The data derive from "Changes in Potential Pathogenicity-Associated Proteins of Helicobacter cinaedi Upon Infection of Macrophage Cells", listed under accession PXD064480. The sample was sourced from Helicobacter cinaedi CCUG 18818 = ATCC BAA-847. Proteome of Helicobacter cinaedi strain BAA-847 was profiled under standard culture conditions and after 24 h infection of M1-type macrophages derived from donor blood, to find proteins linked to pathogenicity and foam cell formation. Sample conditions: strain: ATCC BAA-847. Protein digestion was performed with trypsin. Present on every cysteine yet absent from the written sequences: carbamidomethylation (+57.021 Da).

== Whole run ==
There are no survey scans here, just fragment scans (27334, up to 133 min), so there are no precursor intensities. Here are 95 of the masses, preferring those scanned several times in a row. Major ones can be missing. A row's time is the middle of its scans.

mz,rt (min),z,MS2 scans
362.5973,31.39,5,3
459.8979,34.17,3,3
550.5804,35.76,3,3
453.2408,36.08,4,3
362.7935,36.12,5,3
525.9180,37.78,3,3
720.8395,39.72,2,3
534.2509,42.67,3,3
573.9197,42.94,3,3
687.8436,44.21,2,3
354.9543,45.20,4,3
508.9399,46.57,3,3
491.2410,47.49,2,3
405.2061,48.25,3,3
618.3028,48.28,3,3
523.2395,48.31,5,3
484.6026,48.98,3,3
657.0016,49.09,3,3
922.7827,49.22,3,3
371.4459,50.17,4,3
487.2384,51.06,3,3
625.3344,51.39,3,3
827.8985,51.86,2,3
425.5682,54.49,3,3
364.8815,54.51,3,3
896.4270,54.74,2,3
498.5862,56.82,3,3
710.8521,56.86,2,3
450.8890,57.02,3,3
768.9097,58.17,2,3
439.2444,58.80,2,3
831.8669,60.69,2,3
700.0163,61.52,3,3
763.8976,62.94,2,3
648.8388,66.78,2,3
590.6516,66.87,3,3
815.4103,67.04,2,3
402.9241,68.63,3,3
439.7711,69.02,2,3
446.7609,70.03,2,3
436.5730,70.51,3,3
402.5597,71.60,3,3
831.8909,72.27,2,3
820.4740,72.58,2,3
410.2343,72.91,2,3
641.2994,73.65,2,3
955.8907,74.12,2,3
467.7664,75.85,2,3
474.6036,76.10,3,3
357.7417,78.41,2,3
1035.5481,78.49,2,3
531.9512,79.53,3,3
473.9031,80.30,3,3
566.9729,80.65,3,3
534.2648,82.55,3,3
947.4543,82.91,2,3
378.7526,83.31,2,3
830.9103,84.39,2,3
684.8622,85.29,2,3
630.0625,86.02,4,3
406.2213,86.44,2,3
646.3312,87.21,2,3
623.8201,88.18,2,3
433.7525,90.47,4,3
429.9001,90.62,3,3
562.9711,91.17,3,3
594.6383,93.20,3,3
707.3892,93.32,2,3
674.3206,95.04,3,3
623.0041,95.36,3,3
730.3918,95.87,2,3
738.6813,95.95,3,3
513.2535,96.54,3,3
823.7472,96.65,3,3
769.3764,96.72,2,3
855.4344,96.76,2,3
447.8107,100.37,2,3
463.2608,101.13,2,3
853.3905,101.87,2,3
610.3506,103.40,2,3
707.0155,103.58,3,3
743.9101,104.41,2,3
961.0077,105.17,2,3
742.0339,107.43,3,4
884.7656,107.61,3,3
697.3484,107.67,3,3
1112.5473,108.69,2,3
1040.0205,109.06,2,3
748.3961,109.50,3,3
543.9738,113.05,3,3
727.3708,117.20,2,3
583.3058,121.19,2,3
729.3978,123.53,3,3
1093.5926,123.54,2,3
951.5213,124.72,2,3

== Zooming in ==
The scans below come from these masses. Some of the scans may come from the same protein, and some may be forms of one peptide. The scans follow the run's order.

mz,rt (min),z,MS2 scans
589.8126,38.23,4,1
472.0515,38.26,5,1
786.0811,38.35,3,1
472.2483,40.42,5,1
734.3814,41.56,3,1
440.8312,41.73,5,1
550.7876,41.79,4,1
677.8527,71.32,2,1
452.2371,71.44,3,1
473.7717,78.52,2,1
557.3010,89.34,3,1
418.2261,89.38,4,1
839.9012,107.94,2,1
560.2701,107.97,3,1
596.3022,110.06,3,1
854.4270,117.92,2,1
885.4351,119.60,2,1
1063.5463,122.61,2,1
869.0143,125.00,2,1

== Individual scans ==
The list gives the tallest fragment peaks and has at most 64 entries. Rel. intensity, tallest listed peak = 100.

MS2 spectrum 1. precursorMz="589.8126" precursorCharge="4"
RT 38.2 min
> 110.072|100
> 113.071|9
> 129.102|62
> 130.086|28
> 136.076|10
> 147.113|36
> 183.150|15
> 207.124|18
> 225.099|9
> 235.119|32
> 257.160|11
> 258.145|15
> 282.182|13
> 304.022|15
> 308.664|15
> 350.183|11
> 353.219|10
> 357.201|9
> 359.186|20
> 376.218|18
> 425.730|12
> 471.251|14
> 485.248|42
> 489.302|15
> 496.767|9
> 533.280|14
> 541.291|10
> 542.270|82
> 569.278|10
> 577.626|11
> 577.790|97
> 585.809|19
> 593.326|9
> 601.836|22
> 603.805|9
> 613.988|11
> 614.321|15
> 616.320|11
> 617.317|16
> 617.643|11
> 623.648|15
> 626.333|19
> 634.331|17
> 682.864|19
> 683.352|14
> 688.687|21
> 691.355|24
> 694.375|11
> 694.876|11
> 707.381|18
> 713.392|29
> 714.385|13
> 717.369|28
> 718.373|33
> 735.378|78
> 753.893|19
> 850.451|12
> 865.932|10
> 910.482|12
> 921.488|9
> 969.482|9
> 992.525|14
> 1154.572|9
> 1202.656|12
Fragment ions:
m/z 147.113: y_1
m/z 376.218: y_3
m/z 489.302: y_4
m/z 713.392: y_6
m/z 357.201: y_6++
m/z 850.451: y_7
m/z 425.730: y_7++
m/z 921.488: y_8
m/z 992.525: y_9
m/z 496.767: y_9++
m/z 1202.656: y_11
m/z 601.836: y_11++
m/z 694.375: y_13++
m/z 541.291: y_15+++
m/z 533.280: b_4
m/z 634.331: b_5
m/z 735.378: b_6
m/z 969.482: b_8
m/z 485.248: b_8++
m/z 542.270: b_9++
m/z 1154.572: b_10
m/z 577.790: b_10++
m/z 718.373: b_13++
m/z 753.893: b_14++
m/z 865.932: b_16++
m/z 577.626: b_16+++
m/z 129.102: y_1-H2O
m/z 130.086: y_1-NH3
m/z 257.160: y_2-H2O
m/z 258.145: y_2-NH3
m/z 593.326: y_11-NH3++
m/z 616.320: b_5-H2O
m/z 308.664: b_5-H2O++
m/z 717.369: b_6-H2O
m/z 569.278: b_10-NH3++
m/z 707.381: a_6
m/z 207.124: int. PH-CO
m/z 225.099: int. HS
m/z 235.119: int. PH
m/z 282.182: int. API
m/z 353.219: int. APIA
m/z 110.072: immonium H
m/z 136.076: immonium Y
m/z 694.876: y_13++ M+1
Peptide: RVNYTTPHNAPIAAHSHLTQK (very strong)
Protein: Fumarylacetoacetate hydrolase family protein (HCBAA847_2322, A0AAI8QHZ2)

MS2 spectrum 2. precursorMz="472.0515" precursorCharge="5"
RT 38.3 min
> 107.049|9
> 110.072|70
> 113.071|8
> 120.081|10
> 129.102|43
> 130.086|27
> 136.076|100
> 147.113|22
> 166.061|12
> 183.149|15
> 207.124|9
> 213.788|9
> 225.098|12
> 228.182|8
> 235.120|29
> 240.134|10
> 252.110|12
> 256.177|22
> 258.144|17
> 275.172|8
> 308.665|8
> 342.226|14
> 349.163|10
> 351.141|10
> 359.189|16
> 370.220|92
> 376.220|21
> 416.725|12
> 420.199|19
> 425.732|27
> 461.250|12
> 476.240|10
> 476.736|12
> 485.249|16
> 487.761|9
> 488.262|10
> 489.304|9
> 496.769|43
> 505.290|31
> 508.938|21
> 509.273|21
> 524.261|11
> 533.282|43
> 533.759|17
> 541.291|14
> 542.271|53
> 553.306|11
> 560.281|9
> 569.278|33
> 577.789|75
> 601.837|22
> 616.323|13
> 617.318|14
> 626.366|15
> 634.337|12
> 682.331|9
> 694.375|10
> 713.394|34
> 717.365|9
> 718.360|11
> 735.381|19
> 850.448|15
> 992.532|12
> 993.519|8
Same neutral mass as scan 1, at another charge and at about the same time. The peaks in common include scan 1's y_6, y_7, y_7++, y_9, y_9++, y_11++, y_13++ and y_15+++.
Fragment ions:
m/z 147.113: y_1
m/z 275.172: y_2
m/z 376.220: y_3
m/z 489.304: y_4
m/z 626.366: y_5
m/z 713.394: y_6
m/z 850.448: y_7
m/z 425.732: y_7++
m/z 461.250: y_8++
m/z 992.532: y_9
m/z 496.769: y_9++
m/z 553.306: y_10++
m/z 601.837: y_11++
m/z 694.375: y_13++
m/z 508.938: y_14+++
m/z 541.291: y_15+++
m/z 256.177: b_2
m/z 370.220: b_3
m/z 533.282: b_4
m/z 634.337: b_5
m/z 735.381: b_6
m/z 485.249: b_8++
m/z 542.271: b_9++
m/z 577.789: b_10++
m/z 129.102: y_1-H2O
m/z 130.086: y_1-NH3
m/z 258.144: y_2-NH3
m/z 487.761: y_9-H2O++
m/z 120.081: b_2-NH3++
m/z 616.323: b_5-H2O
m/z 308.665: b_5-H2O++
m/z 717.365: b_6-H2O
m/z 718.360: b_6-NH3
m/z 476.240: b_8-H2O++
m/z 476.736: b_8-NH3++
m/z 533.759: b_9-NH3++
m/z 569.278: b_10-NH3++
m/z 228.182: a_2
m/z 342.226: a_3
m/z 505.290: a_4
m/z 207.124: int. PH-CO
m/z 225.098: int. HS
m/z 235.120: int. PH
m/z 252.110: int. HN
m/z 349.163: int. PHN
m/z 420.199: int. PHNA
m/z 110.072: immonium H
m/z 136.076: immonium Y
m/z 488.262: y_9-H2O++ M+1
m/z 509.273: y_14+++ M+1
Peptide: RVNYTTPHNAPIAAHSHLTQK (very strong)
Protein: Fumarylacetoacetate hydrolase family protein (HCBAA847_2322, A0AAI8QHZ2)

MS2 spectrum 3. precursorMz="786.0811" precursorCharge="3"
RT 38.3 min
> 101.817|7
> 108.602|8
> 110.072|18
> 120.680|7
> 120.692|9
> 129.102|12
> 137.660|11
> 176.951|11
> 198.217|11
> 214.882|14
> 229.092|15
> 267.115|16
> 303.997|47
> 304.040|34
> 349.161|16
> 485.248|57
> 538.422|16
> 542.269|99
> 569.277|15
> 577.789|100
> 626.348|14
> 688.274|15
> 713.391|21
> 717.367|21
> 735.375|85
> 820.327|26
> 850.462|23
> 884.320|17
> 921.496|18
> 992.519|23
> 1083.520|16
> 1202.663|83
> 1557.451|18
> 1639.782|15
The same neutral mass as scan 1, at another charge and at about the same time. Recurring here: that scan's b_8++, b_9++, b_10++, y_6, y_7, y_8, y_9 and y_11.
Fragment ions:
m/z 713.391: y_6
m/z 850.462: y_7
m/z 921.496: y_8
m/z 992.519: y_9
m/z 1202.663: y_11
m/z 735.375: b_6
m/z 485.248: b_8++
m/z 1083.520: b_9
m/z 542.269: b_9++
m/z 577.789: b_10++
m/z 129.102: y_1-H2O
m/z 717.367: b_6-H2O
m/z 569.277: b_10-NH3++
m/z 349.161: int. PHN
m/z 110.072: immonium H
Peptide: RVNYTTPHNAPIAAHSHLTQK (strong)
Protein: Fumarylacetoacetate hydrolase family protein (HCBAA847_2322, A0AAI8QHZ2)

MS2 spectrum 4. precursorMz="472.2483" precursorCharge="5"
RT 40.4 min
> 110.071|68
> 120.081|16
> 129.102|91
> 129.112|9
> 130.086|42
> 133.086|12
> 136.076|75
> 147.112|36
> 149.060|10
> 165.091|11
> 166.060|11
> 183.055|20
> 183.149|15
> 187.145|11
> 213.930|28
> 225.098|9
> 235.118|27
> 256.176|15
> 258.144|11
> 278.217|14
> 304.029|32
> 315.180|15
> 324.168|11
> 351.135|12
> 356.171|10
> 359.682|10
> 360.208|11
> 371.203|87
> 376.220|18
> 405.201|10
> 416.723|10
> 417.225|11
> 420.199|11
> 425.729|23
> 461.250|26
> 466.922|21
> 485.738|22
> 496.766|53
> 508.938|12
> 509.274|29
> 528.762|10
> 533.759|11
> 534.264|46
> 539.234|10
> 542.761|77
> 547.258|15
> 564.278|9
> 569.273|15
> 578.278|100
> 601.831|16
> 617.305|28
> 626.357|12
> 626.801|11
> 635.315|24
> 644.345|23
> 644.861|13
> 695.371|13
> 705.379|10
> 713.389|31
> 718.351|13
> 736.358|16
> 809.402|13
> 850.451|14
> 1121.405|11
Relative to scan 3, this peptide measures about 0.98 Da heavier. Shared peaks include scan 3's y_6 and y_7. Shifted by that mass, divided by the ion's charge: that scan's b_6 to 736.358, b_8++ to 485.738, b_9++ to 542.761, b_10++ to 578.278.
Fragment ions:
m/z 147.112: y_1
m/z 376.220: y_3
m/z 626.357: y_5
m/z 713.389: y_6
m/z 850.451: y_7
m/z 425.729: y_7++
m/z 461.250: y_8++
m/z 496.766: y_9++
m/z 601.831: y_11++
m/z 508.938: y_14+++
m/z 256.176: b_2
m/z 371.203: b_3
m/z 534.264: b_4
m/z 635.315: b_5
m/z 736.358: b_6
m/z 485.738: b_8++
m/z 324.168: b_8+++
m/z 542.761: b_9++
m/z 578.278: b_10++
m/z 626.801: b_11++
m/z 129.102: y_1-H2O
m/z 130.086: y_1-NH3
m/z 258.144: y_2-NH3
m/z 695.371: y_6-H2O
m/z 416.723: y_7-H2O++
m/z 120.081: b_2-NH3++
m/z 617.305: b_5-H2O
m/z 718.351: b_6-H2O
m/z 359.682: b_6-H2O++
m/z 533.759: b_9-H2O++
m/z 569.273: b_10-H2O++
m/z 129.112: a_1
m/z 225.098: int. HS
m/z 235.118: int. PH
m/z 420.199: int. PHNA
m/z 110.071: immonium H
m/z 136.076: immonium Y
m/z 417.225: y_7-H2O++ M+1
Peptide: RVN[Deamidated]YTTPHNAPIAAHSHLTQK (very strong)
Protein: Fumarylacetoacetate hydrolase family protein (HCBAA847_2322, A0AAI8QHZ2)

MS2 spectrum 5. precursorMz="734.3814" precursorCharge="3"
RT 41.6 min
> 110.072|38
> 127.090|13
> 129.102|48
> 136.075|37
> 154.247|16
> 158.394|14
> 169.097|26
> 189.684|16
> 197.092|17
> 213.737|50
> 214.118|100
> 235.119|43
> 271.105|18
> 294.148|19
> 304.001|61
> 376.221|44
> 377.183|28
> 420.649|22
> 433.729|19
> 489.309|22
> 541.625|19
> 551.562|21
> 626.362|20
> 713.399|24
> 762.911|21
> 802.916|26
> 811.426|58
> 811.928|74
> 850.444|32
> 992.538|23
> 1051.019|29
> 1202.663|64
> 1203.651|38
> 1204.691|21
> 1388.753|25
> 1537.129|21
Fragment ions:
m/z 376.221: y_3
m/z 489.309: y_4
m/z 626.362: y_5
m/z 713.399: y_6
m/z 850.444: y_7
m/z 992.538: y_9
m/z 1202.663: y_11
m/z 762.911: y_14++
m/z 811.426: y_15++
m/z 1051.019: y_19++
m/z 214.118: b_2
m/z 377.183: b_3
m/z 129.102: y_1-H2O
m/z 802.916: y_15-NH3++
m/z 197.092: b_2-NH3
m/z 169.097: int. AP
m/z 235.119: int. PH
m/z 110.072: immonium H
m/z 136.075: immonium Y
m/z 811.928: y_15++ M+1
Peptide: VNYTTPHNAPIAAHSHLTQK picked at isotope +1 (very strong)
Protein: Fumarylacetoacetate hydrolase family protein (HCBAA847_2322, A0AAI8QHZ2)

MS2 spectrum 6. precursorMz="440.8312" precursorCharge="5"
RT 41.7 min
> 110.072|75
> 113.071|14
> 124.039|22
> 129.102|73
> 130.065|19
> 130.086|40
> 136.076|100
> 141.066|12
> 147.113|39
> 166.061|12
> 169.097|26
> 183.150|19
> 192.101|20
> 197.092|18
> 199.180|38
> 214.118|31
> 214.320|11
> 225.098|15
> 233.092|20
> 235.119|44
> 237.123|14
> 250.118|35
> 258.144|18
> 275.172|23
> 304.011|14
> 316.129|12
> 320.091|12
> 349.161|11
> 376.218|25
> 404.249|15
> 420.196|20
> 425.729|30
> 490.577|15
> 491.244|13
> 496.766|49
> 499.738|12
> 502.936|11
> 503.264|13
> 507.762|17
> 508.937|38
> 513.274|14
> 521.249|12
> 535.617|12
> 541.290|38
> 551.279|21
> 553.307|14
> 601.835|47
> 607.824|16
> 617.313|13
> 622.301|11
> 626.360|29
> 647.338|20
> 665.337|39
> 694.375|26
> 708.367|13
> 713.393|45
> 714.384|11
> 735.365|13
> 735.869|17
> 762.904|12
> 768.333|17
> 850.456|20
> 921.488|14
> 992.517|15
Relative to scan 2, the neutral mass is about 156.10 Da lighter. The peaks in common include that scan's y_7++, y_9, y_9++, y_10++, y_11++, y_13++, y_14+++ and y_15+++. Shifted by that mass, divided by the ion's charge: that scan's b_3 to 214.118 (b_2 here), b_10++ to 499.738 (b_9++ here).
Fragment ions:
m/z 147.113: y_1
m/z 275.172: y_2
m/z 376.218: y_3
m/z 626.360: y_5
m/z 713.393: y_6
m/z 850.456: y_7
m/z 425.729: y_7++
m/z 921.488: y_8
m/z 992.517: y_9
m/z 496.766: y_9++
m/z 553.307: y_10++
m/z 601.835: y_11++
m/z 694.375: y_13++
m/z 762.904: y_14++
m/z 508.937: y_14+++
m/z 541.290: y_15+++
m/z 214.118: b_2
m/z 499.738: b_9++
m/z 129.102: y_1-H2O
m/z 130.086: y_1-NH3
m/z 258.144: y_2-NH3
m/z 197.092: b_2-NH3
m/z 735.365: b_14-H2O++
m/z 169.097: int. AP
m/z 225.098: int. HS
m/z 235.119: int. PH
m/z 349.161: int. PHN
m/z 420.196: int. PHNA
m/z 110.072: immonium H
m/z 136.076: immonium Y
m/z 735.869: b_14-H2O++ M+1
Peptide: VNYTTPHNAPIAAHSHLTQK (very strong)
Protein: Fumarylacetoacetate hydrolase family protein (HCBAA847_2322, A0AAI8QHZ2)

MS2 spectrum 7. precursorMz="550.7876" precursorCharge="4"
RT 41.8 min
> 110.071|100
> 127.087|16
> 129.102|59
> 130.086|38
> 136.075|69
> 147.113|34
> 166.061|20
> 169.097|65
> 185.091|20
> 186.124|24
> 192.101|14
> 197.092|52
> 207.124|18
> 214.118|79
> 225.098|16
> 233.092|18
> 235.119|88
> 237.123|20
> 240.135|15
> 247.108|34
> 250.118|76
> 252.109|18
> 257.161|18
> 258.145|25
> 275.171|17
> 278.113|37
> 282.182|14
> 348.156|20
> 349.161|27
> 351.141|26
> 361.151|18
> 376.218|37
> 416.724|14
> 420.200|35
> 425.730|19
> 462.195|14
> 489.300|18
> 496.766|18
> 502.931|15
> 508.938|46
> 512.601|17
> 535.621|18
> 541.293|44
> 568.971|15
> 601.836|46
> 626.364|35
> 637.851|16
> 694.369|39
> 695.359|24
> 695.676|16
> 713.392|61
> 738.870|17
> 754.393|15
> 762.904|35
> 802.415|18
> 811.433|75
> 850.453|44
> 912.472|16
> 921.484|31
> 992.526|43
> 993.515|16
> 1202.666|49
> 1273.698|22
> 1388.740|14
Same neutral mass as scan 6, in a different charge state and at about the same time. Recurring here: that scan's y_8, y_9, y_9++, y_11++, y_13++, y_14++, y_14+++ and y_15+++.
Fragment ions:
m/z 147.113: y_1
m/z 275.171: y_2
m/z 376.218: y_3
m/z 489.300: y_4
m/z 626.364: y_5
m/z 713.392: y_6
m/z 850.453: y_7
m/z 425.730: y_7++
m/z 921.484: y_8
m/z 992.526: y_9
m/z 496.766: y_9++
m/z 1202.666: y_11
m/z 601.836: y_11++
m/z 1273.698: y_12
m/z 694.369: y_13++
m/z 762.904: y_14++
m/z 508.938: y_14+++
m/z 811.433: y_15++
m/z 541.293: y_15+++
m/z 912.472: y_17++
m/z 214.118: b_2
m/z 129.102: y_1-H2O
m/z 130.086: y_1-NH3
m/z 257.161: y_2-H2O
m/z 258.145: y_2-NH3
m/z 416.724: y_7-H2O++
m/z 754.393: y_14-NH3++
m/z 197.092: b_2-NH3
m/z 186.124: a_2
m/z 169.097: int. AP
m/z 207.124: int. PH-CO
m/z 225.098: int. HS
m/z 235.119: int. PH
m/z 250.118: int. NY-CO
m/z 252.109: int. HN
m/z 278.113: int. NY
m/z 282.182: int. API
m/z 349.161: int. PHN
m/z 420.200: int. PHNA
m/z 110.071: immonium H
m/z 136.075: immonium Y
Peptide: VNYTTPHNAPIAAHSHLTQK (very strong)
Protein: Fumarylacetoacetate hydrolase family protein (HCBAA847_2322, A0AAI8QHZ2)

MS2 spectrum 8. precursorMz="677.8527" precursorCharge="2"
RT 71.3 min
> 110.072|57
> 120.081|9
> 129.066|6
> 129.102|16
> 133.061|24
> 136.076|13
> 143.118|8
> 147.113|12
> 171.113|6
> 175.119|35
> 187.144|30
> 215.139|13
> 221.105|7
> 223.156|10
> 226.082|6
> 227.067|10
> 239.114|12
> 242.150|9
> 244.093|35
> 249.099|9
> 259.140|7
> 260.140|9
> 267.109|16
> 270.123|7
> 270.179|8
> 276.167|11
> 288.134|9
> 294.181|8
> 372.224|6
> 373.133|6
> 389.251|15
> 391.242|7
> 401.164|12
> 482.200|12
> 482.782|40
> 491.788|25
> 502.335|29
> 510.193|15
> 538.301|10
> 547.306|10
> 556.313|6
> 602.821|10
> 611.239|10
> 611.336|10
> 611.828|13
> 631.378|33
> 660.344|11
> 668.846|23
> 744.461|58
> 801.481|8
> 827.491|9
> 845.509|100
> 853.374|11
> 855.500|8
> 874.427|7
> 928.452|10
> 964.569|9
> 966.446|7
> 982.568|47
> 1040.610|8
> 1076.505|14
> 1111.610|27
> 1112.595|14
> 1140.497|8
Fragment ions:
m/z 175.119: y_1
m/z 276.167: y_2
m/z 389.251: y_3
m/z 502.335: y_4
m/z 631.378: y_5
m/z 744.461: y_6
m/z 845.509: y_7
m/z 982.568: y_8
m/z 491.788: y_8++
m/z 1111.610: y_9
m/z 556.313: y_9++
m/z 244.093: b_2
m/z 373.133: b_3
m/z 510.193: b_4
m/z 611.239: b_5
m/z 853.374: b_7
m/z 966.446: b_8
m/z 259.140: y_2-NH3
m/z 372.224: y_3-NH3
m/z 827.491: y_7-H2O
m/z 482.782: y_8-H2O++
m/z 547.306: y_9-H2O++
m/z 611.336: y_10-H2O++
m/z 611.828: y_10-NH3++
m/z 226.082: b_2-H2O
m/z 227.067: b_2-NH3
m/z 482.200: a_4
m/z 668.846: parent-H2O++
m/z 187.144: int. TL-CO
m/z 215.139: int. TL
m/z 221.105: int. HT-H2O
m/z 239.114: int. HT
m/z 249.099: int. EH-H2O
m/z 267.109: int. EH
m/z 110.072: immonium H
Peptide: DQEHTLEILTR (very strong)
Protein: Addiction module toxin (HCBAA847_0037, A0AAI8MLS0)

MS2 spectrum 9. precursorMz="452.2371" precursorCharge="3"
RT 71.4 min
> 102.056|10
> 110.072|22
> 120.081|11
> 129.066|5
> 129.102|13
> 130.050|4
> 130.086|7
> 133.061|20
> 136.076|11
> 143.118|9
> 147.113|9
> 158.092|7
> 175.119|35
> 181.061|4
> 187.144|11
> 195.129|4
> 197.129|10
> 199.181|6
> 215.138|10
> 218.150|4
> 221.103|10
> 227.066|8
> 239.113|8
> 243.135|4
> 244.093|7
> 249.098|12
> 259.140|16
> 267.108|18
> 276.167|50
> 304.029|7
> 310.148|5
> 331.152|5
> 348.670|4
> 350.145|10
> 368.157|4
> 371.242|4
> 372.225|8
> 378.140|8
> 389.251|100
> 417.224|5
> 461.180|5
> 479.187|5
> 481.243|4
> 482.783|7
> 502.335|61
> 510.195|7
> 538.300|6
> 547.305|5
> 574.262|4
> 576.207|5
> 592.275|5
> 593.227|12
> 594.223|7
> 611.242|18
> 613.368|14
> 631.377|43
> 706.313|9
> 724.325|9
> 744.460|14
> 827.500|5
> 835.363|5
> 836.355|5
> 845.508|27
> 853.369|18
Same neutral mass as scan 8, in a different charge state and at about the same time. Recurring here: that scan's b_7, y_1, y_2, y_3, y_4, y_5, y_6 and y_7.
Fragment ions:
m/z 175.119: y_1
m/z 276.167: y_2
m/z 389.251: y_3
m/z 195.129: y_3++
m/z 502.335: y_4
m/z 631.377: y_5
m/z 744.460: y_6
m/z 845.508: y_7
m/z 244.093: b_2
m/z 510.195: b_4
m/z 611.242: b_5
m/z 724.325: b_6
m/z 853.369: b_7
m/z 158.092: y_1-NH3
m/z 259.140: y_2-NH3
m/z 371.242: y_3-H2O
m/z 372.225: y_3-NH3
m/z 613.368: y_5-H2O
m/z 827.500: y_7-H2O
m/z 482.783: y_8-H2O++
m/z 547.305: y_9-H2O++
m/z 227.066: b_2-NH3
m/z 593.227: b_5-H2O
m/z 706.313: b_6-H2O
m/z 835.363: b_7-H2O
m/z 187.144: int. TL-CO
m/z 197.129: int. TL-H2O
m/z 215.138: int. TL
m/z 221.103: int. HT-H2O
m/z 239.113: int. HT
m/z 243.135: int. LE
m/z 249.098: int. EH-H2O
m/z 267.108: int. EH
m/z 350.145: int. EHT-H2O
m/z 368.157: int. EHT
m/z 481.243: int. EHTL
m/z 102.056: immonium E
m/z 110.072: immonium H
Peptide: DQEHTLEILTR (very strong)
Protein: Addiction module toxin (HCBAA847_0037, A0AAI8MLS0)

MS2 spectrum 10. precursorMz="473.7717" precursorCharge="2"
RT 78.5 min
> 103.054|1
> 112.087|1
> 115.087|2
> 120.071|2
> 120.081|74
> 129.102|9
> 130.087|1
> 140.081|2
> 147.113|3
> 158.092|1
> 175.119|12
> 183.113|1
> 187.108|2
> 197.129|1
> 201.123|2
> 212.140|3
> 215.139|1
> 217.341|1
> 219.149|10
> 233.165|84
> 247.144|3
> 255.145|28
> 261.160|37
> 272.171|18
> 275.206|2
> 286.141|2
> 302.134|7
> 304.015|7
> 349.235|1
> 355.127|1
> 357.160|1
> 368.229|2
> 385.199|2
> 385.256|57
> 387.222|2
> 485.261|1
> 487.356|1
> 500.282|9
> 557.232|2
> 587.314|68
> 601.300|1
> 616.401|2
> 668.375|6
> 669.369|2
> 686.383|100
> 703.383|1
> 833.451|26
Fragment ions:
m/z 175.119: y_1
m/z 272.171: y_2
m/z 385.256: y_3
m/z 500.282: y_4
m/z 587.314: y_5
m/z 686.383: y_6
m/z 833.451: y_7
m/z 261.160: b_2
m/z 158.092: y_1-NH3
m/z 255.145: y_2-NH3
m/z 368.229: y_3-NH3
m/z 668.375: y_6-H2O
m/z 233.165: a_2
m/z 187.108: int. VS
m/z 219.149: int. FV-CO
m/z 247.144: int. FV
m/z 302.134: int. VSD
m/z 112.087: immonium R-NH3
m/z 120.081: immonium F
Peptide: LFVSDIPR (very strong)
Protein: Fumarylacetoacetate hydrolase family protein (HCBAA847_2322, A0AAI8QHZ2)

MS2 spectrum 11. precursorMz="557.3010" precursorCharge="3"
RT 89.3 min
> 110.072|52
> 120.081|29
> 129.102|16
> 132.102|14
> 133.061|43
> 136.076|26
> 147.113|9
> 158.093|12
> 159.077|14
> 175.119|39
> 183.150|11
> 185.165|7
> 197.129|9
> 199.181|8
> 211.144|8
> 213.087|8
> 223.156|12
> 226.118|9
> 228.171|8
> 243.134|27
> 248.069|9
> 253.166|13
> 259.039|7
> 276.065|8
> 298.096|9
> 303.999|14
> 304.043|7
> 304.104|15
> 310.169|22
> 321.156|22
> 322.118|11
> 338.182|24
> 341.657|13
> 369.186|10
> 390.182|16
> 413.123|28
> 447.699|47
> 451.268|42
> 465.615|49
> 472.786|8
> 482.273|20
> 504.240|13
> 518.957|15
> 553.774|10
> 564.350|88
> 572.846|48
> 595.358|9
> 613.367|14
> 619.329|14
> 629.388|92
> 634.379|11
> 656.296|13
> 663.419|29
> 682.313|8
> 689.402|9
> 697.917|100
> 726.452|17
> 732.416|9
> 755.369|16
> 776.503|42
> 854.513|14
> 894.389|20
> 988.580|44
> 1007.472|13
Fragment ions:
m/z 175.119: y_1
m/z 338.182: y_2
m/z 451.268: y_3
m/z 564.350: y_4
m/z 663.419: y_5
m/z 776.503: y_6
m/z 988.580: y_8
m/z 572.846: y_9++
m/z 629.388: y_10++
m/z 697.917: y_11++
m/z 465.615: y_11+++
m/z 518.957: y_12+++
m/z 276.065: b_2
m/z 413.123: b_3
m/z 682.313: b_5
m/z 341.657: b_5++
m/z 390.182: b_6++
m/z 894.389: b_7
m/z 447.699: b_7++
m/z 1007.472: b_8
m/z 504.240: b_8++
m/z 553.774: b_9++
m/z 158.093: y_1-NH3
m/z 321.156: y_2-NH3
m/z 689.402: y_11-NH3++
m/z 248.069: a_2
m/z 213.087: int. PD
m/z 298.096: int. CH
m/z 369.186: int. RPD
m/z 482.273: int. IRPD
m/z 110.072: immonium H
m/z 136.076: immonium Y
Peptide: DCHIRPDLVLIYR (very strong)
Protein: Addiction module toxin (HCBAA847_0037, A0AAI8MLS0)

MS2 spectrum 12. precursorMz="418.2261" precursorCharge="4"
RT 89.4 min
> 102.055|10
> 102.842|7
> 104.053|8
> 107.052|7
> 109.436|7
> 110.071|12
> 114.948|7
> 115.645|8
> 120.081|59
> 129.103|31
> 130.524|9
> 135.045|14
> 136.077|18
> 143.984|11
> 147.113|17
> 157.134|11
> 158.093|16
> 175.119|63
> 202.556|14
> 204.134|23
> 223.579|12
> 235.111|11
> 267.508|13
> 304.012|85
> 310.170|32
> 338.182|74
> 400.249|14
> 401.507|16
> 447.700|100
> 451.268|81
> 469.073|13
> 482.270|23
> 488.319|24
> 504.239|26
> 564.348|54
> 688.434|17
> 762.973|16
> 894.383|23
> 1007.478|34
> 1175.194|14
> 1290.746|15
The same neutral mass as scan 11, at another charge and at about the same time. Recurring here: that scan's b_7, b_7++, b_8, b_8++, y_1, y_2, y_3 and y_4.
Fragment ions:
m/z 175.119: y_1
m/z 338.182: y_2
m/z 451.268: y_3
m/z 564.348: y_4
m/z 894.383: b_7
m/z 447.700: b_7++
m/z 1007.478: b_8
m/z 504.239: b_8++
m/z 158.093: y_1-NH3
m/z 482.270: int. IRPD
m/z 110.071: immonium H
m/z 136.077: immonium Y
Peptide: DCHIRPDLVLIYR (very strong)
Protein: Addiction module toxin (HCBAA847_0037, A0AAI8MLS0)

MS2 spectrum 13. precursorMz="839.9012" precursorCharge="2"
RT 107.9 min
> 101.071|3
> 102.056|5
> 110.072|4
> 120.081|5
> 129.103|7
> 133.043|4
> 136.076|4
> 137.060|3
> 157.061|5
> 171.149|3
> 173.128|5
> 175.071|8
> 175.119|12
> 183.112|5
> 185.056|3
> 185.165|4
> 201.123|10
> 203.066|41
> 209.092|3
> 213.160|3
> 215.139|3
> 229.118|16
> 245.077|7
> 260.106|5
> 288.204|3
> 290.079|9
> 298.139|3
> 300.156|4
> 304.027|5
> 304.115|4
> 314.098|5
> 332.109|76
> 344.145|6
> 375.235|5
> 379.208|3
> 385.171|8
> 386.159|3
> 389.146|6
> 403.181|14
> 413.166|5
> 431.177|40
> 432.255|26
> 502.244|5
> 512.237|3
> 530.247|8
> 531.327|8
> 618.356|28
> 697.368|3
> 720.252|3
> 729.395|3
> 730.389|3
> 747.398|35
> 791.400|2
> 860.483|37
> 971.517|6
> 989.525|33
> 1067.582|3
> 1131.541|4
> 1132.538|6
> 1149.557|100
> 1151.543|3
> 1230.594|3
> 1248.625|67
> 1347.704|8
Fragment ions:
m/z 175.119: y_1
m/z 288.204: y_2
m/z 375.235: y_3
m/z 432.255: y_4
m/z 531.327: y_5
m/z 618.356: y_6
m/z 747.398: y_7
m/z 860.483: y_8
m/z 989.525: y_9
m/z 1149.557: y_10
m/z 1248.625: y_11
m/z 1347.704: y_12
m/z 203.066: b_2
m/z 332.109: b_3
m/z 431.177: b_4
m/z 530.247: b_5
m/z 729.395: y_7-H2O
m/z 971.517: y_9-H2O
m/z 1131.541: y_10-H2O
m/z 1132.538: y_10-NH3
m/z 185.056: b_2-H2O
m/z 314.098: b_3-H2O
m/z 413.166: b_4-H2O
m/z 512.237: b_5-H2O
m/z 175.071: a_2
m/z 304.115: a_3
m/z 403.181: a_4
m/z 173.128: int. SL-CO
m/z 183.112: int. SL-H2O
m/z 201.123: int. SL
m/z 229.118: int. EV
m/z 245.077: int. DE
m/z 260.106: int. VC
m/z 290.079: int. CE
m/z 344.145: int. DEV
m/z 389.146: int. VCE
m/z 102.056: immonium E
m/z 133.043: immonium C(cam)
Peptide: SDEVVCEIESVGSLR (very strong)
Protein: Fumarylacetoacetate hydrolase family protein (HCBAA847_2322, A0AAI8QHZ2)

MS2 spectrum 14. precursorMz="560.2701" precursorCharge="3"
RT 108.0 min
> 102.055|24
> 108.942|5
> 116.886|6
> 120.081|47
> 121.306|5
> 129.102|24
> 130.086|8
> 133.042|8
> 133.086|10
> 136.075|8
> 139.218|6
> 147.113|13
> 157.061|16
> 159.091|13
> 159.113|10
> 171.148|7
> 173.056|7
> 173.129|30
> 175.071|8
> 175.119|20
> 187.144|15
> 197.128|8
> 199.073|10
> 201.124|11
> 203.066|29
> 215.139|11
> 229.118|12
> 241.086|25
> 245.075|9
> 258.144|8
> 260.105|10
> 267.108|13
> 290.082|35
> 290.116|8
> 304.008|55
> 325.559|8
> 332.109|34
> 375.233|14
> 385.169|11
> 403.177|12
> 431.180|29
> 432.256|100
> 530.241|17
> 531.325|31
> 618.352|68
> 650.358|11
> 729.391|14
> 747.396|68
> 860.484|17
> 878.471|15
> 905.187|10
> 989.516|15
The same neutral mass as scan 13, in a different charge state and at about the same time. Shared peaks include scan 13's y_1, y_3, y_4, y_5, y_6, y_7, y_8 and y_9.
Fragment ions:
m/z 175.119: y_1
m/z 375.233: y_3
m/z 432.256: y_4
m/z 531.325: y_5
m/z 618.352: y_6
m/z 747.396: y_7
m/z 860.484: y_8
m/z 989.516: y_9
m/z 203.066: b_2
m/z 332.109: b_3
m/z 431.180: b_4
m/z 530.241: b_5
m/z 729.391: y_7-H2O
m/z 175.071: a_2
m/z 173.129: int. SL-CO
m/z 201.124: int. SL
m/z 229.118: int. EV
m/z 245.075: int. DE
m/z 258.144: int. GSL
m/z 260.105: int. VC
m/z 290.082: int. CE
m/z 102.055: immonium E
m/z 133.042: immonium C(cam)
Peptide: SDEVVCEIESVGSLR (very strong)
Protein: Fumarylacetoacetate hydrolase family protein (HCBAA847_2322, A0AAI8QHZ2)

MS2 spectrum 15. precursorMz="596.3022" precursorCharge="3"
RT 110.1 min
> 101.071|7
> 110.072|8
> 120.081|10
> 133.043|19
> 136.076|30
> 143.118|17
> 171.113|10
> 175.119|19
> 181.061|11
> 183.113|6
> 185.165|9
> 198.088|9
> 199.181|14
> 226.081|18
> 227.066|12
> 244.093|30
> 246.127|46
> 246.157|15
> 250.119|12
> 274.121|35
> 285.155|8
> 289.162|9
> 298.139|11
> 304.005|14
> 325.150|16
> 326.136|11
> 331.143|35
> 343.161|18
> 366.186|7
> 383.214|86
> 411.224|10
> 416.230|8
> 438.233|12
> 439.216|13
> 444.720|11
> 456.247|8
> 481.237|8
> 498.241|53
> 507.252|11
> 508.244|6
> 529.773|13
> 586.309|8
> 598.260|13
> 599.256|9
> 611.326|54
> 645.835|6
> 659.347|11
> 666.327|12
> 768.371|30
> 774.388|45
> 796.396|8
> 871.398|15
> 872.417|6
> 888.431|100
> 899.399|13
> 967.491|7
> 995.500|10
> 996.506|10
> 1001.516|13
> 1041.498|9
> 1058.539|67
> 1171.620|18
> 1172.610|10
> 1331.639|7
Fragment ions:
m/z 175.119: y_1
m/z 246.157: y_2
m/z 383.214: y_3
m/z 498.241: y_4
m/z 611.326: y_5
m/z 774.388: y_6
m/z 888.431: y_7
m/z 444.720: y_7++
m/z 1001.516: y_8
m/z 1058.539: y_9
m/z 529.773: y_9++
m/z 1171.620: y_10
m/z 586.309: y_10++
m/z 1331.639: y_11
m/z 666.327: y_11++
m/z 244.093: b_2
m/z 343.161: b_3
m/z 456.247: b_4
m/z 366.186: y_3-NH3
m/z 871.398: y_7-NH3
m/z 226.081: b_2-H2O
m/z 227.066: b_2-NH3
m/z 325.150: b_3-H2O
m/z 326.136: b_3-NH3
m/z 438.233: b_4-H2O
m/z 439.216: b_4-NH3
m/z 598.260: b_5-H2O
m/z 768.371: b_7-H2O
m/z 995.500: b_9-H2O
m/z 101.071: a_1
m/z 143.118: int. LG-CO
m/z 171.113: int. LG
m/z 246.127: int. IC-CO
m/z 274.121: int. IC
m/z 285.155: int. GIN
m/z 331.143: int. CLG
m/z 110.072: immonium H
m/z 133.043: immonium C(cam)
m/z 136.076: immonium Y
m/z 996.506: b_9-H2O M+1
Peptide: QDVICLGINYLDHAR (very strong)
Protein: Fumarylacetoacetate hydrolase family protein (HCBAA847_2322, A0AAI8QHZ2)

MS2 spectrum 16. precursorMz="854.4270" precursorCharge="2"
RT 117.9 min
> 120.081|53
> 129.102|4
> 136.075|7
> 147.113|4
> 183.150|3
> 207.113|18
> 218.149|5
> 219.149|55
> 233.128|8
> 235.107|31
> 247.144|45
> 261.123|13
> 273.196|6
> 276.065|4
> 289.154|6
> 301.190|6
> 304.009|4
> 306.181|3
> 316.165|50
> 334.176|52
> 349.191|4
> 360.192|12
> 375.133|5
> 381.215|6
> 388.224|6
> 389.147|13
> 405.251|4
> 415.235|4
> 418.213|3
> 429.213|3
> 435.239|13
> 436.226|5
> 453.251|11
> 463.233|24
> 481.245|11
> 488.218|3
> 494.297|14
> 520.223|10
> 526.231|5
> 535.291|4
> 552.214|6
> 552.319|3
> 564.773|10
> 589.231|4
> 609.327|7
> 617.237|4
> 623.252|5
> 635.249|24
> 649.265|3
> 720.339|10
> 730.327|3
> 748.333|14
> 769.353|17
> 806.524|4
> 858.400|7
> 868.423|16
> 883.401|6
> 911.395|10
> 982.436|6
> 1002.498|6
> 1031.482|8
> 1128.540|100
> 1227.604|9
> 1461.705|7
Fragment ions:
m/z 147.113: y_1
m/z 218.149: y_2
m/z 381.215: y_3
m/z 494.297: y_4
m/z 609.327: y_5
m/z 769.353: y_6
m/z 868.423: y_7
m/z 1031.482: y_8
m/z 1128.540: y_9
m/z 564.773: y_9++
m/z 1227.604: y_10
m/z 1461.705: y_12
m/z 247.144: b_2
m/z 334.176: b_3
m/z 481.245: b_4
m/z 129.102: y_1-H2O
m/z 316.165: b_3-H2O
m/z 463.233: b_4-H2O
m/z 219.149: a_2
m/z 306.181: a_3
m/z 453.251: a_4
m/z 207.113: int. SF-CO
m/z 233.128: int. PY-CO
m/z 235.107: int. SF
m/z 261.123: int. PY
m/z 276.065: int. CD
m/z 360.192: int. VPY
m/z 375.133: int. VCD
m/z 389.147: int. CDL
m/z 488.218: int. VCDL
m/z 520.223: int. PYVC
m/z 552.214: int. CDLY
m/z 635.249: int. PYVCD
m/z 748.333: int. PYVCDL
m/z 120.081: immonium F
m/z 136.075: immonium Y
Peptide: FVSFVPYVCDLYAK (very strong)
Protein: Fumarylacetoacetate hydrolase family protein (HCBAA847_2322, A0AAI8QHZ2)

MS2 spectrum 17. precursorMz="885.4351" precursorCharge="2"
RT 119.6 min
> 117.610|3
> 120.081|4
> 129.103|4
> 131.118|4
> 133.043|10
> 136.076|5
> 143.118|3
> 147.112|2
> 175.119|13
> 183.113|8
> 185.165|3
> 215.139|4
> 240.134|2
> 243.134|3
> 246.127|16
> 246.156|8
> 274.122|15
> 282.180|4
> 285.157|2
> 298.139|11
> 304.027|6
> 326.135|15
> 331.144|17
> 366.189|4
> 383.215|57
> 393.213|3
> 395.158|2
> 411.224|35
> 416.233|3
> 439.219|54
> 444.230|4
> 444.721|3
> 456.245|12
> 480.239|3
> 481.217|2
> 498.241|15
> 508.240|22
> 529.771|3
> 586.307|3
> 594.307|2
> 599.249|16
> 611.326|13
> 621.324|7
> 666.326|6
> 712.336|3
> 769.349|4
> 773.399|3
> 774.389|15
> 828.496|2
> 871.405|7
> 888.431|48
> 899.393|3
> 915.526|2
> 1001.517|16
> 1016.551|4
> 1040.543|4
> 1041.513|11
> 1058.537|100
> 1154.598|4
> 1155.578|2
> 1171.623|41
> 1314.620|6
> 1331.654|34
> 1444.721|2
Compared with scan 15, the neutral mass is about 17.03 Da lighter. Shared peaks include scan 15's y_7, y_7++, y_8, y_9, y_9++, y_10, y_11 and y_11++. Moved by the same mass: that scan's b_3 to 326.135, b_4 to 439.219.
Fragment ions:
m/z 175.119: y_1
m/z 246.156: y_2
m/z 383.215: y_3
m/z 498.241: y_4
m/z 611.326: y_5
m/z 774.389: y_6
m/z 888.431: y_7
m/z 444.721: y_7++
m/z 1001.517: y_8
m/z 1058.537: y_9
m/z 529.771: y_9++
m/z 1171.623: y_10
m/z 1331.654: y_11
m/z 666.326: y_11++
m/z 326.135: b_3
m/z 439.219: b_4
m/z 599.249: b_5
m/z 712.336: b_6
m/z 769.349: b_7
m/z 366.189: y_3-NH3
m/z 481.217: y_4-NH3
m/z 871.405: y_7-NH3
m/z 1041.513: y_9-NH3
m/z 1154.598: y_10-NH3
m/z 1314.620: y_11-NH3
m/z 298.139: a_3
m/z 411.224: a_4
m/z 246.127: int. IC-CO
m/z 274.122: int. IC
m/z 285.157: int. GIN
m/z 331.144: int. CLG
m/z 444.230: int. ICLG
m/z 133.043: immonium C(cam)
m/z 136.076: immonium Y
Peptide: [Gln->pyro-Glu]-QDVICLGINYLDHAR (very strong)
Protein: Fumarylacetoacetate hydrolase family protein (HCBAA847_2322, A0AAI8QHZ2)

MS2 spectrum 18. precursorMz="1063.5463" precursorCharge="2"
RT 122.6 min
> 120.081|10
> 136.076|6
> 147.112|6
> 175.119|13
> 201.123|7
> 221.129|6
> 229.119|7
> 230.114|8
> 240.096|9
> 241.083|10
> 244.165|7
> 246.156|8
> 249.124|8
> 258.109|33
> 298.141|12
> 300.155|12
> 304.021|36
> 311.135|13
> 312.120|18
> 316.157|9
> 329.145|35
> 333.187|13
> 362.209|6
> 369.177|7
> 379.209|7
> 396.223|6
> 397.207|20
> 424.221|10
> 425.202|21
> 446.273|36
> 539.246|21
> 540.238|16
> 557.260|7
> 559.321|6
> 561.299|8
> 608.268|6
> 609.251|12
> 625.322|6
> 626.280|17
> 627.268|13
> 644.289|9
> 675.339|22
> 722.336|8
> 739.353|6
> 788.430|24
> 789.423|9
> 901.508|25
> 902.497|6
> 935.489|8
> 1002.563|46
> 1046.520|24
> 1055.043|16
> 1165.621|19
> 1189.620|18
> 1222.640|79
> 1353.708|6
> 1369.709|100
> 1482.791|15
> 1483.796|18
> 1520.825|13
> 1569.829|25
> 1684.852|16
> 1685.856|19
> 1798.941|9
Fragment ions:
m/z 175.119: y_1
m/z 246.156: y_2
m/z 333.187: y_3
m/z 446.273: y_4
m/z 561.299: y_5
m/z 675.339: y_6
m/z 788.430: y_7
m/z 901.508: y_8
m/z 1002.563: y_9
m/z 1165.621: y_10
m/z 1222.640: y_11
m/z 1369.709: y_12
m/z 1482.791: y_13
m/z 1569.829: y_14
m/z 1684.852: y_15
m/z 258.109: b_2
m/z 329.145: b_3
m/z 557.260: b_5
m/z 644.289: b_6
m/z 316.157: y_3-NH3
m/z 240.096: b_2-H2O
m/z 241.083: b_2-NH3
m/z 311.135: b_3-H2O
m/z 312.120: b_3-NH3
m/z 424.221: b_4-H2O
m/z 425.202: b_4-NH3
m/z 539.246: b_5-H2O
m/z 626.280: b_6-H2O
m/z 627.268: b_6-NH3
m/z 739.353: b_7-H2O
m/z 230.114: a_2
m/z 201.123: int. SI
m/z 229.119: int. LD
m/z 300.155: int. ALD
m/z 120.081: immonium F
m/z 136.076: immonium Y
m/z 1483.796: y_13 M+1
m/z 1685.856: y_15 M+1
Peptide: QEALDSIFGYTIINDISAR (very strong)
Protein: Fumarylacetoacetate hydrolase family protein (HCBAA847_2322, A0AAI8QHZ2)

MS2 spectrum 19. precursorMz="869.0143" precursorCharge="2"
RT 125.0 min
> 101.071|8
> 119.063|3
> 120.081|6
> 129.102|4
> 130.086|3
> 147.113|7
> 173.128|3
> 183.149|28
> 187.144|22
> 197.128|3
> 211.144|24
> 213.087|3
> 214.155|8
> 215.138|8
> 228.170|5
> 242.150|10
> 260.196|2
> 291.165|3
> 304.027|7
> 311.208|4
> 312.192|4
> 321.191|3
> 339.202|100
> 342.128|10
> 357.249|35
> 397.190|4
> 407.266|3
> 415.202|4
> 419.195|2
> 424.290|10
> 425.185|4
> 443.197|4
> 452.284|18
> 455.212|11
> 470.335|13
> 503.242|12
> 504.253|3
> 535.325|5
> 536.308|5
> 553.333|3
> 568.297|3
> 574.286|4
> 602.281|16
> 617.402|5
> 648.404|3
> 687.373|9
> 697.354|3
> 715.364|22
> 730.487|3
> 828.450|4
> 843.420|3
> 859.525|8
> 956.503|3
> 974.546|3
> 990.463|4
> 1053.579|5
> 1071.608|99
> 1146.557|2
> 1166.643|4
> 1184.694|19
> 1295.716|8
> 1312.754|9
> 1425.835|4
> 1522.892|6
Fragment ions:
m/z 147.113: y_1
m/z 260.196: y_2
m/z 357.249: y_3
m/z 470.335: y_4
m/z 617.402: y_5
m/z 730.487: y_6
m/z 859.525: y_7
m/z 974.546: y_8
m/z 1071.608: y_9
m/z 536.308: y_9++
m/z 1184.694: y_10
m/z 1312.754: y_11
m/z 1425.835: y_12
m/z 1522.892: y_13
m/z 215.138: b_2
m/z 312.192: b_3
m/z 553.333: b_5
m/z 129.102: y_1-H2O
m/z 130.086: y_1-NH3
m/z 1295.716: y_11-NH3
m/z 197.128: b_2-H2O
m/z 407.266: b_4-H2O
m/z 535.325: b_5-H2O
m/z 648.404: b_6-H2O
m/z 187.144: a_2
m/z 183.149: int. LP-CO
m/z 211.144: int. LP
m/z 213.087: int. PD
m/z 214.155: int. LQ-CO
m/z 242.150: int. LQ
m/z 339.202: int. PLQ
m/z 342.128: int. PDE
m/z 452.284: int. LPLQ
m/z 455.212: int. IPDE
m/z 602.281: int. PDELF
m/z 715.364: int. PDELFL
m/z 101.071: immonium Q
m/z 120.081: immonium F
Peptide: TLPLQIPDELFLPLK (very strong)
Protein: Auxin efflux carrier (AEC) family protein (HCBAA847_0496, A0AAI8MLG0)

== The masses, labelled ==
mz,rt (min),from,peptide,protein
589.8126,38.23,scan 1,RVNYTTPHNAPIAAHSHLTQK,Fumarylacetoacetate hydrolase family protein (A0AAI8QHZ2)
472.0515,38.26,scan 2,RVNYTTPHNAPIAAHSHLTQK,Fumarylacetoacetate hydrolase family protein (A0AAI8QHZ2)
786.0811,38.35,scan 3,RVNYTTPHNAPIAAHSHLTQK,Fumarylacetoacetate hydrolase family protein (A0AAI8QHZ2)
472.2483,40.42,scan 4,RVN[Deamidated]YTTPHNAPIAAHSHLTQK,Fumarylacetoacetate hydrolase family protein (A0AAI8QHZ2)
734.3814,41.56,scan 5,VNYTTPHNAPIAAHSHLTQK picked at isotope +1,Fumarylacetoacetate hydrolase family protein (A0AAI8QHZ2)
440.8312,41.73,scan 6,VNYTTPHNAPIAAHSHLTQK,Fumarylacetoacetate hydrolase family protein (A0AAI8QHZ2)
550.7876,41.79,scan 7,VNYTTPHNAPIAAHSHLTQK,Fumarylacetoacetate hydrolase family protein (A0AAI8QHZ2)
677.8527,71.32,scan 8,DQEHTLEILTR,Addiction module toxin (A0AAI8MLS0)
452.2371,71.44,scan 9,DQEHTLEILTR,Addiction module toxin (A0AAI8MLS0)
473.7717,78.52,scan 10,LFVSDIPR,Fumarylacetoacetate hydrolase family protein (A0AAI8QHZ2)
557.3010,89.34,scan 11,DCHIRPDLVLIYR,Addiction module toxin (A0AAI8MLS0)
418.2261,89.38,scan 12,DCHIRPDLVLIYR,Addiction module toxin (A0AAI8MLS0)
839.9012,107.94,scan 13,SDEVVCEIESVGSLR,Fumarylacetoacetate hydrolase family protein (A0AAI8QHZ2)
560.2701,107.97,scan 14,SDEVVCEIESVGSLR,Fumarylacetoacetate hydrolase family protein (A0AAI8QHZ2)
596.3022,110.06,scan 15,QDVICLGINYLDHAR,Fumarylacetoacetate hydrolase family protein (A0AAI8QHZ2)
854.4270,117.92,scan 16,FVSFVPYVCDLYAK,Fumarylacetoacetate hydrolase family protein (A0AAI8QHZ2)
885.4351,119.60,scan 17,[Gln->pyro-Glu]-QDVICLGINYLDHAR,Fumarylacetoacetate hydrolase family protein (A0AAI8QHZ2)
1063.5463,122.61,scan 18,QEALDSIFGYTIINDISAR,Fumarylacetoacetate hydrolase family protein (A0AAI8QHZ2)
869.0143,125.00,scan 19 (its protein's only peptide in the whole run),TLPLQIPDELFLPLK,Auxin efflux carrier (AEC) family protein (A0AAI8MLG0) (rests on one peptide)

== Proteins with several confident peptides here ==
- Scans 1, 2, 3, 4, 5, 6, 7, 10, 13, 14, 15, 16, 17 and 18: 7 peptides of Fumarylacetoacetate hydrolase family protein (HCBAA847_2322, A0AAI8QHZ2). These scans cover residues 3-16, 51-58, 104-118, 141-161, 183-201 and 300-314 of its 318 residues.
- Scans 8, 9, 11 and 12: 2 peptides of Addiction module toxin (HCBAA847_0037, A0AAI8MLS0). These scans cover residues 22-32 and 57-69 of its 89 residues.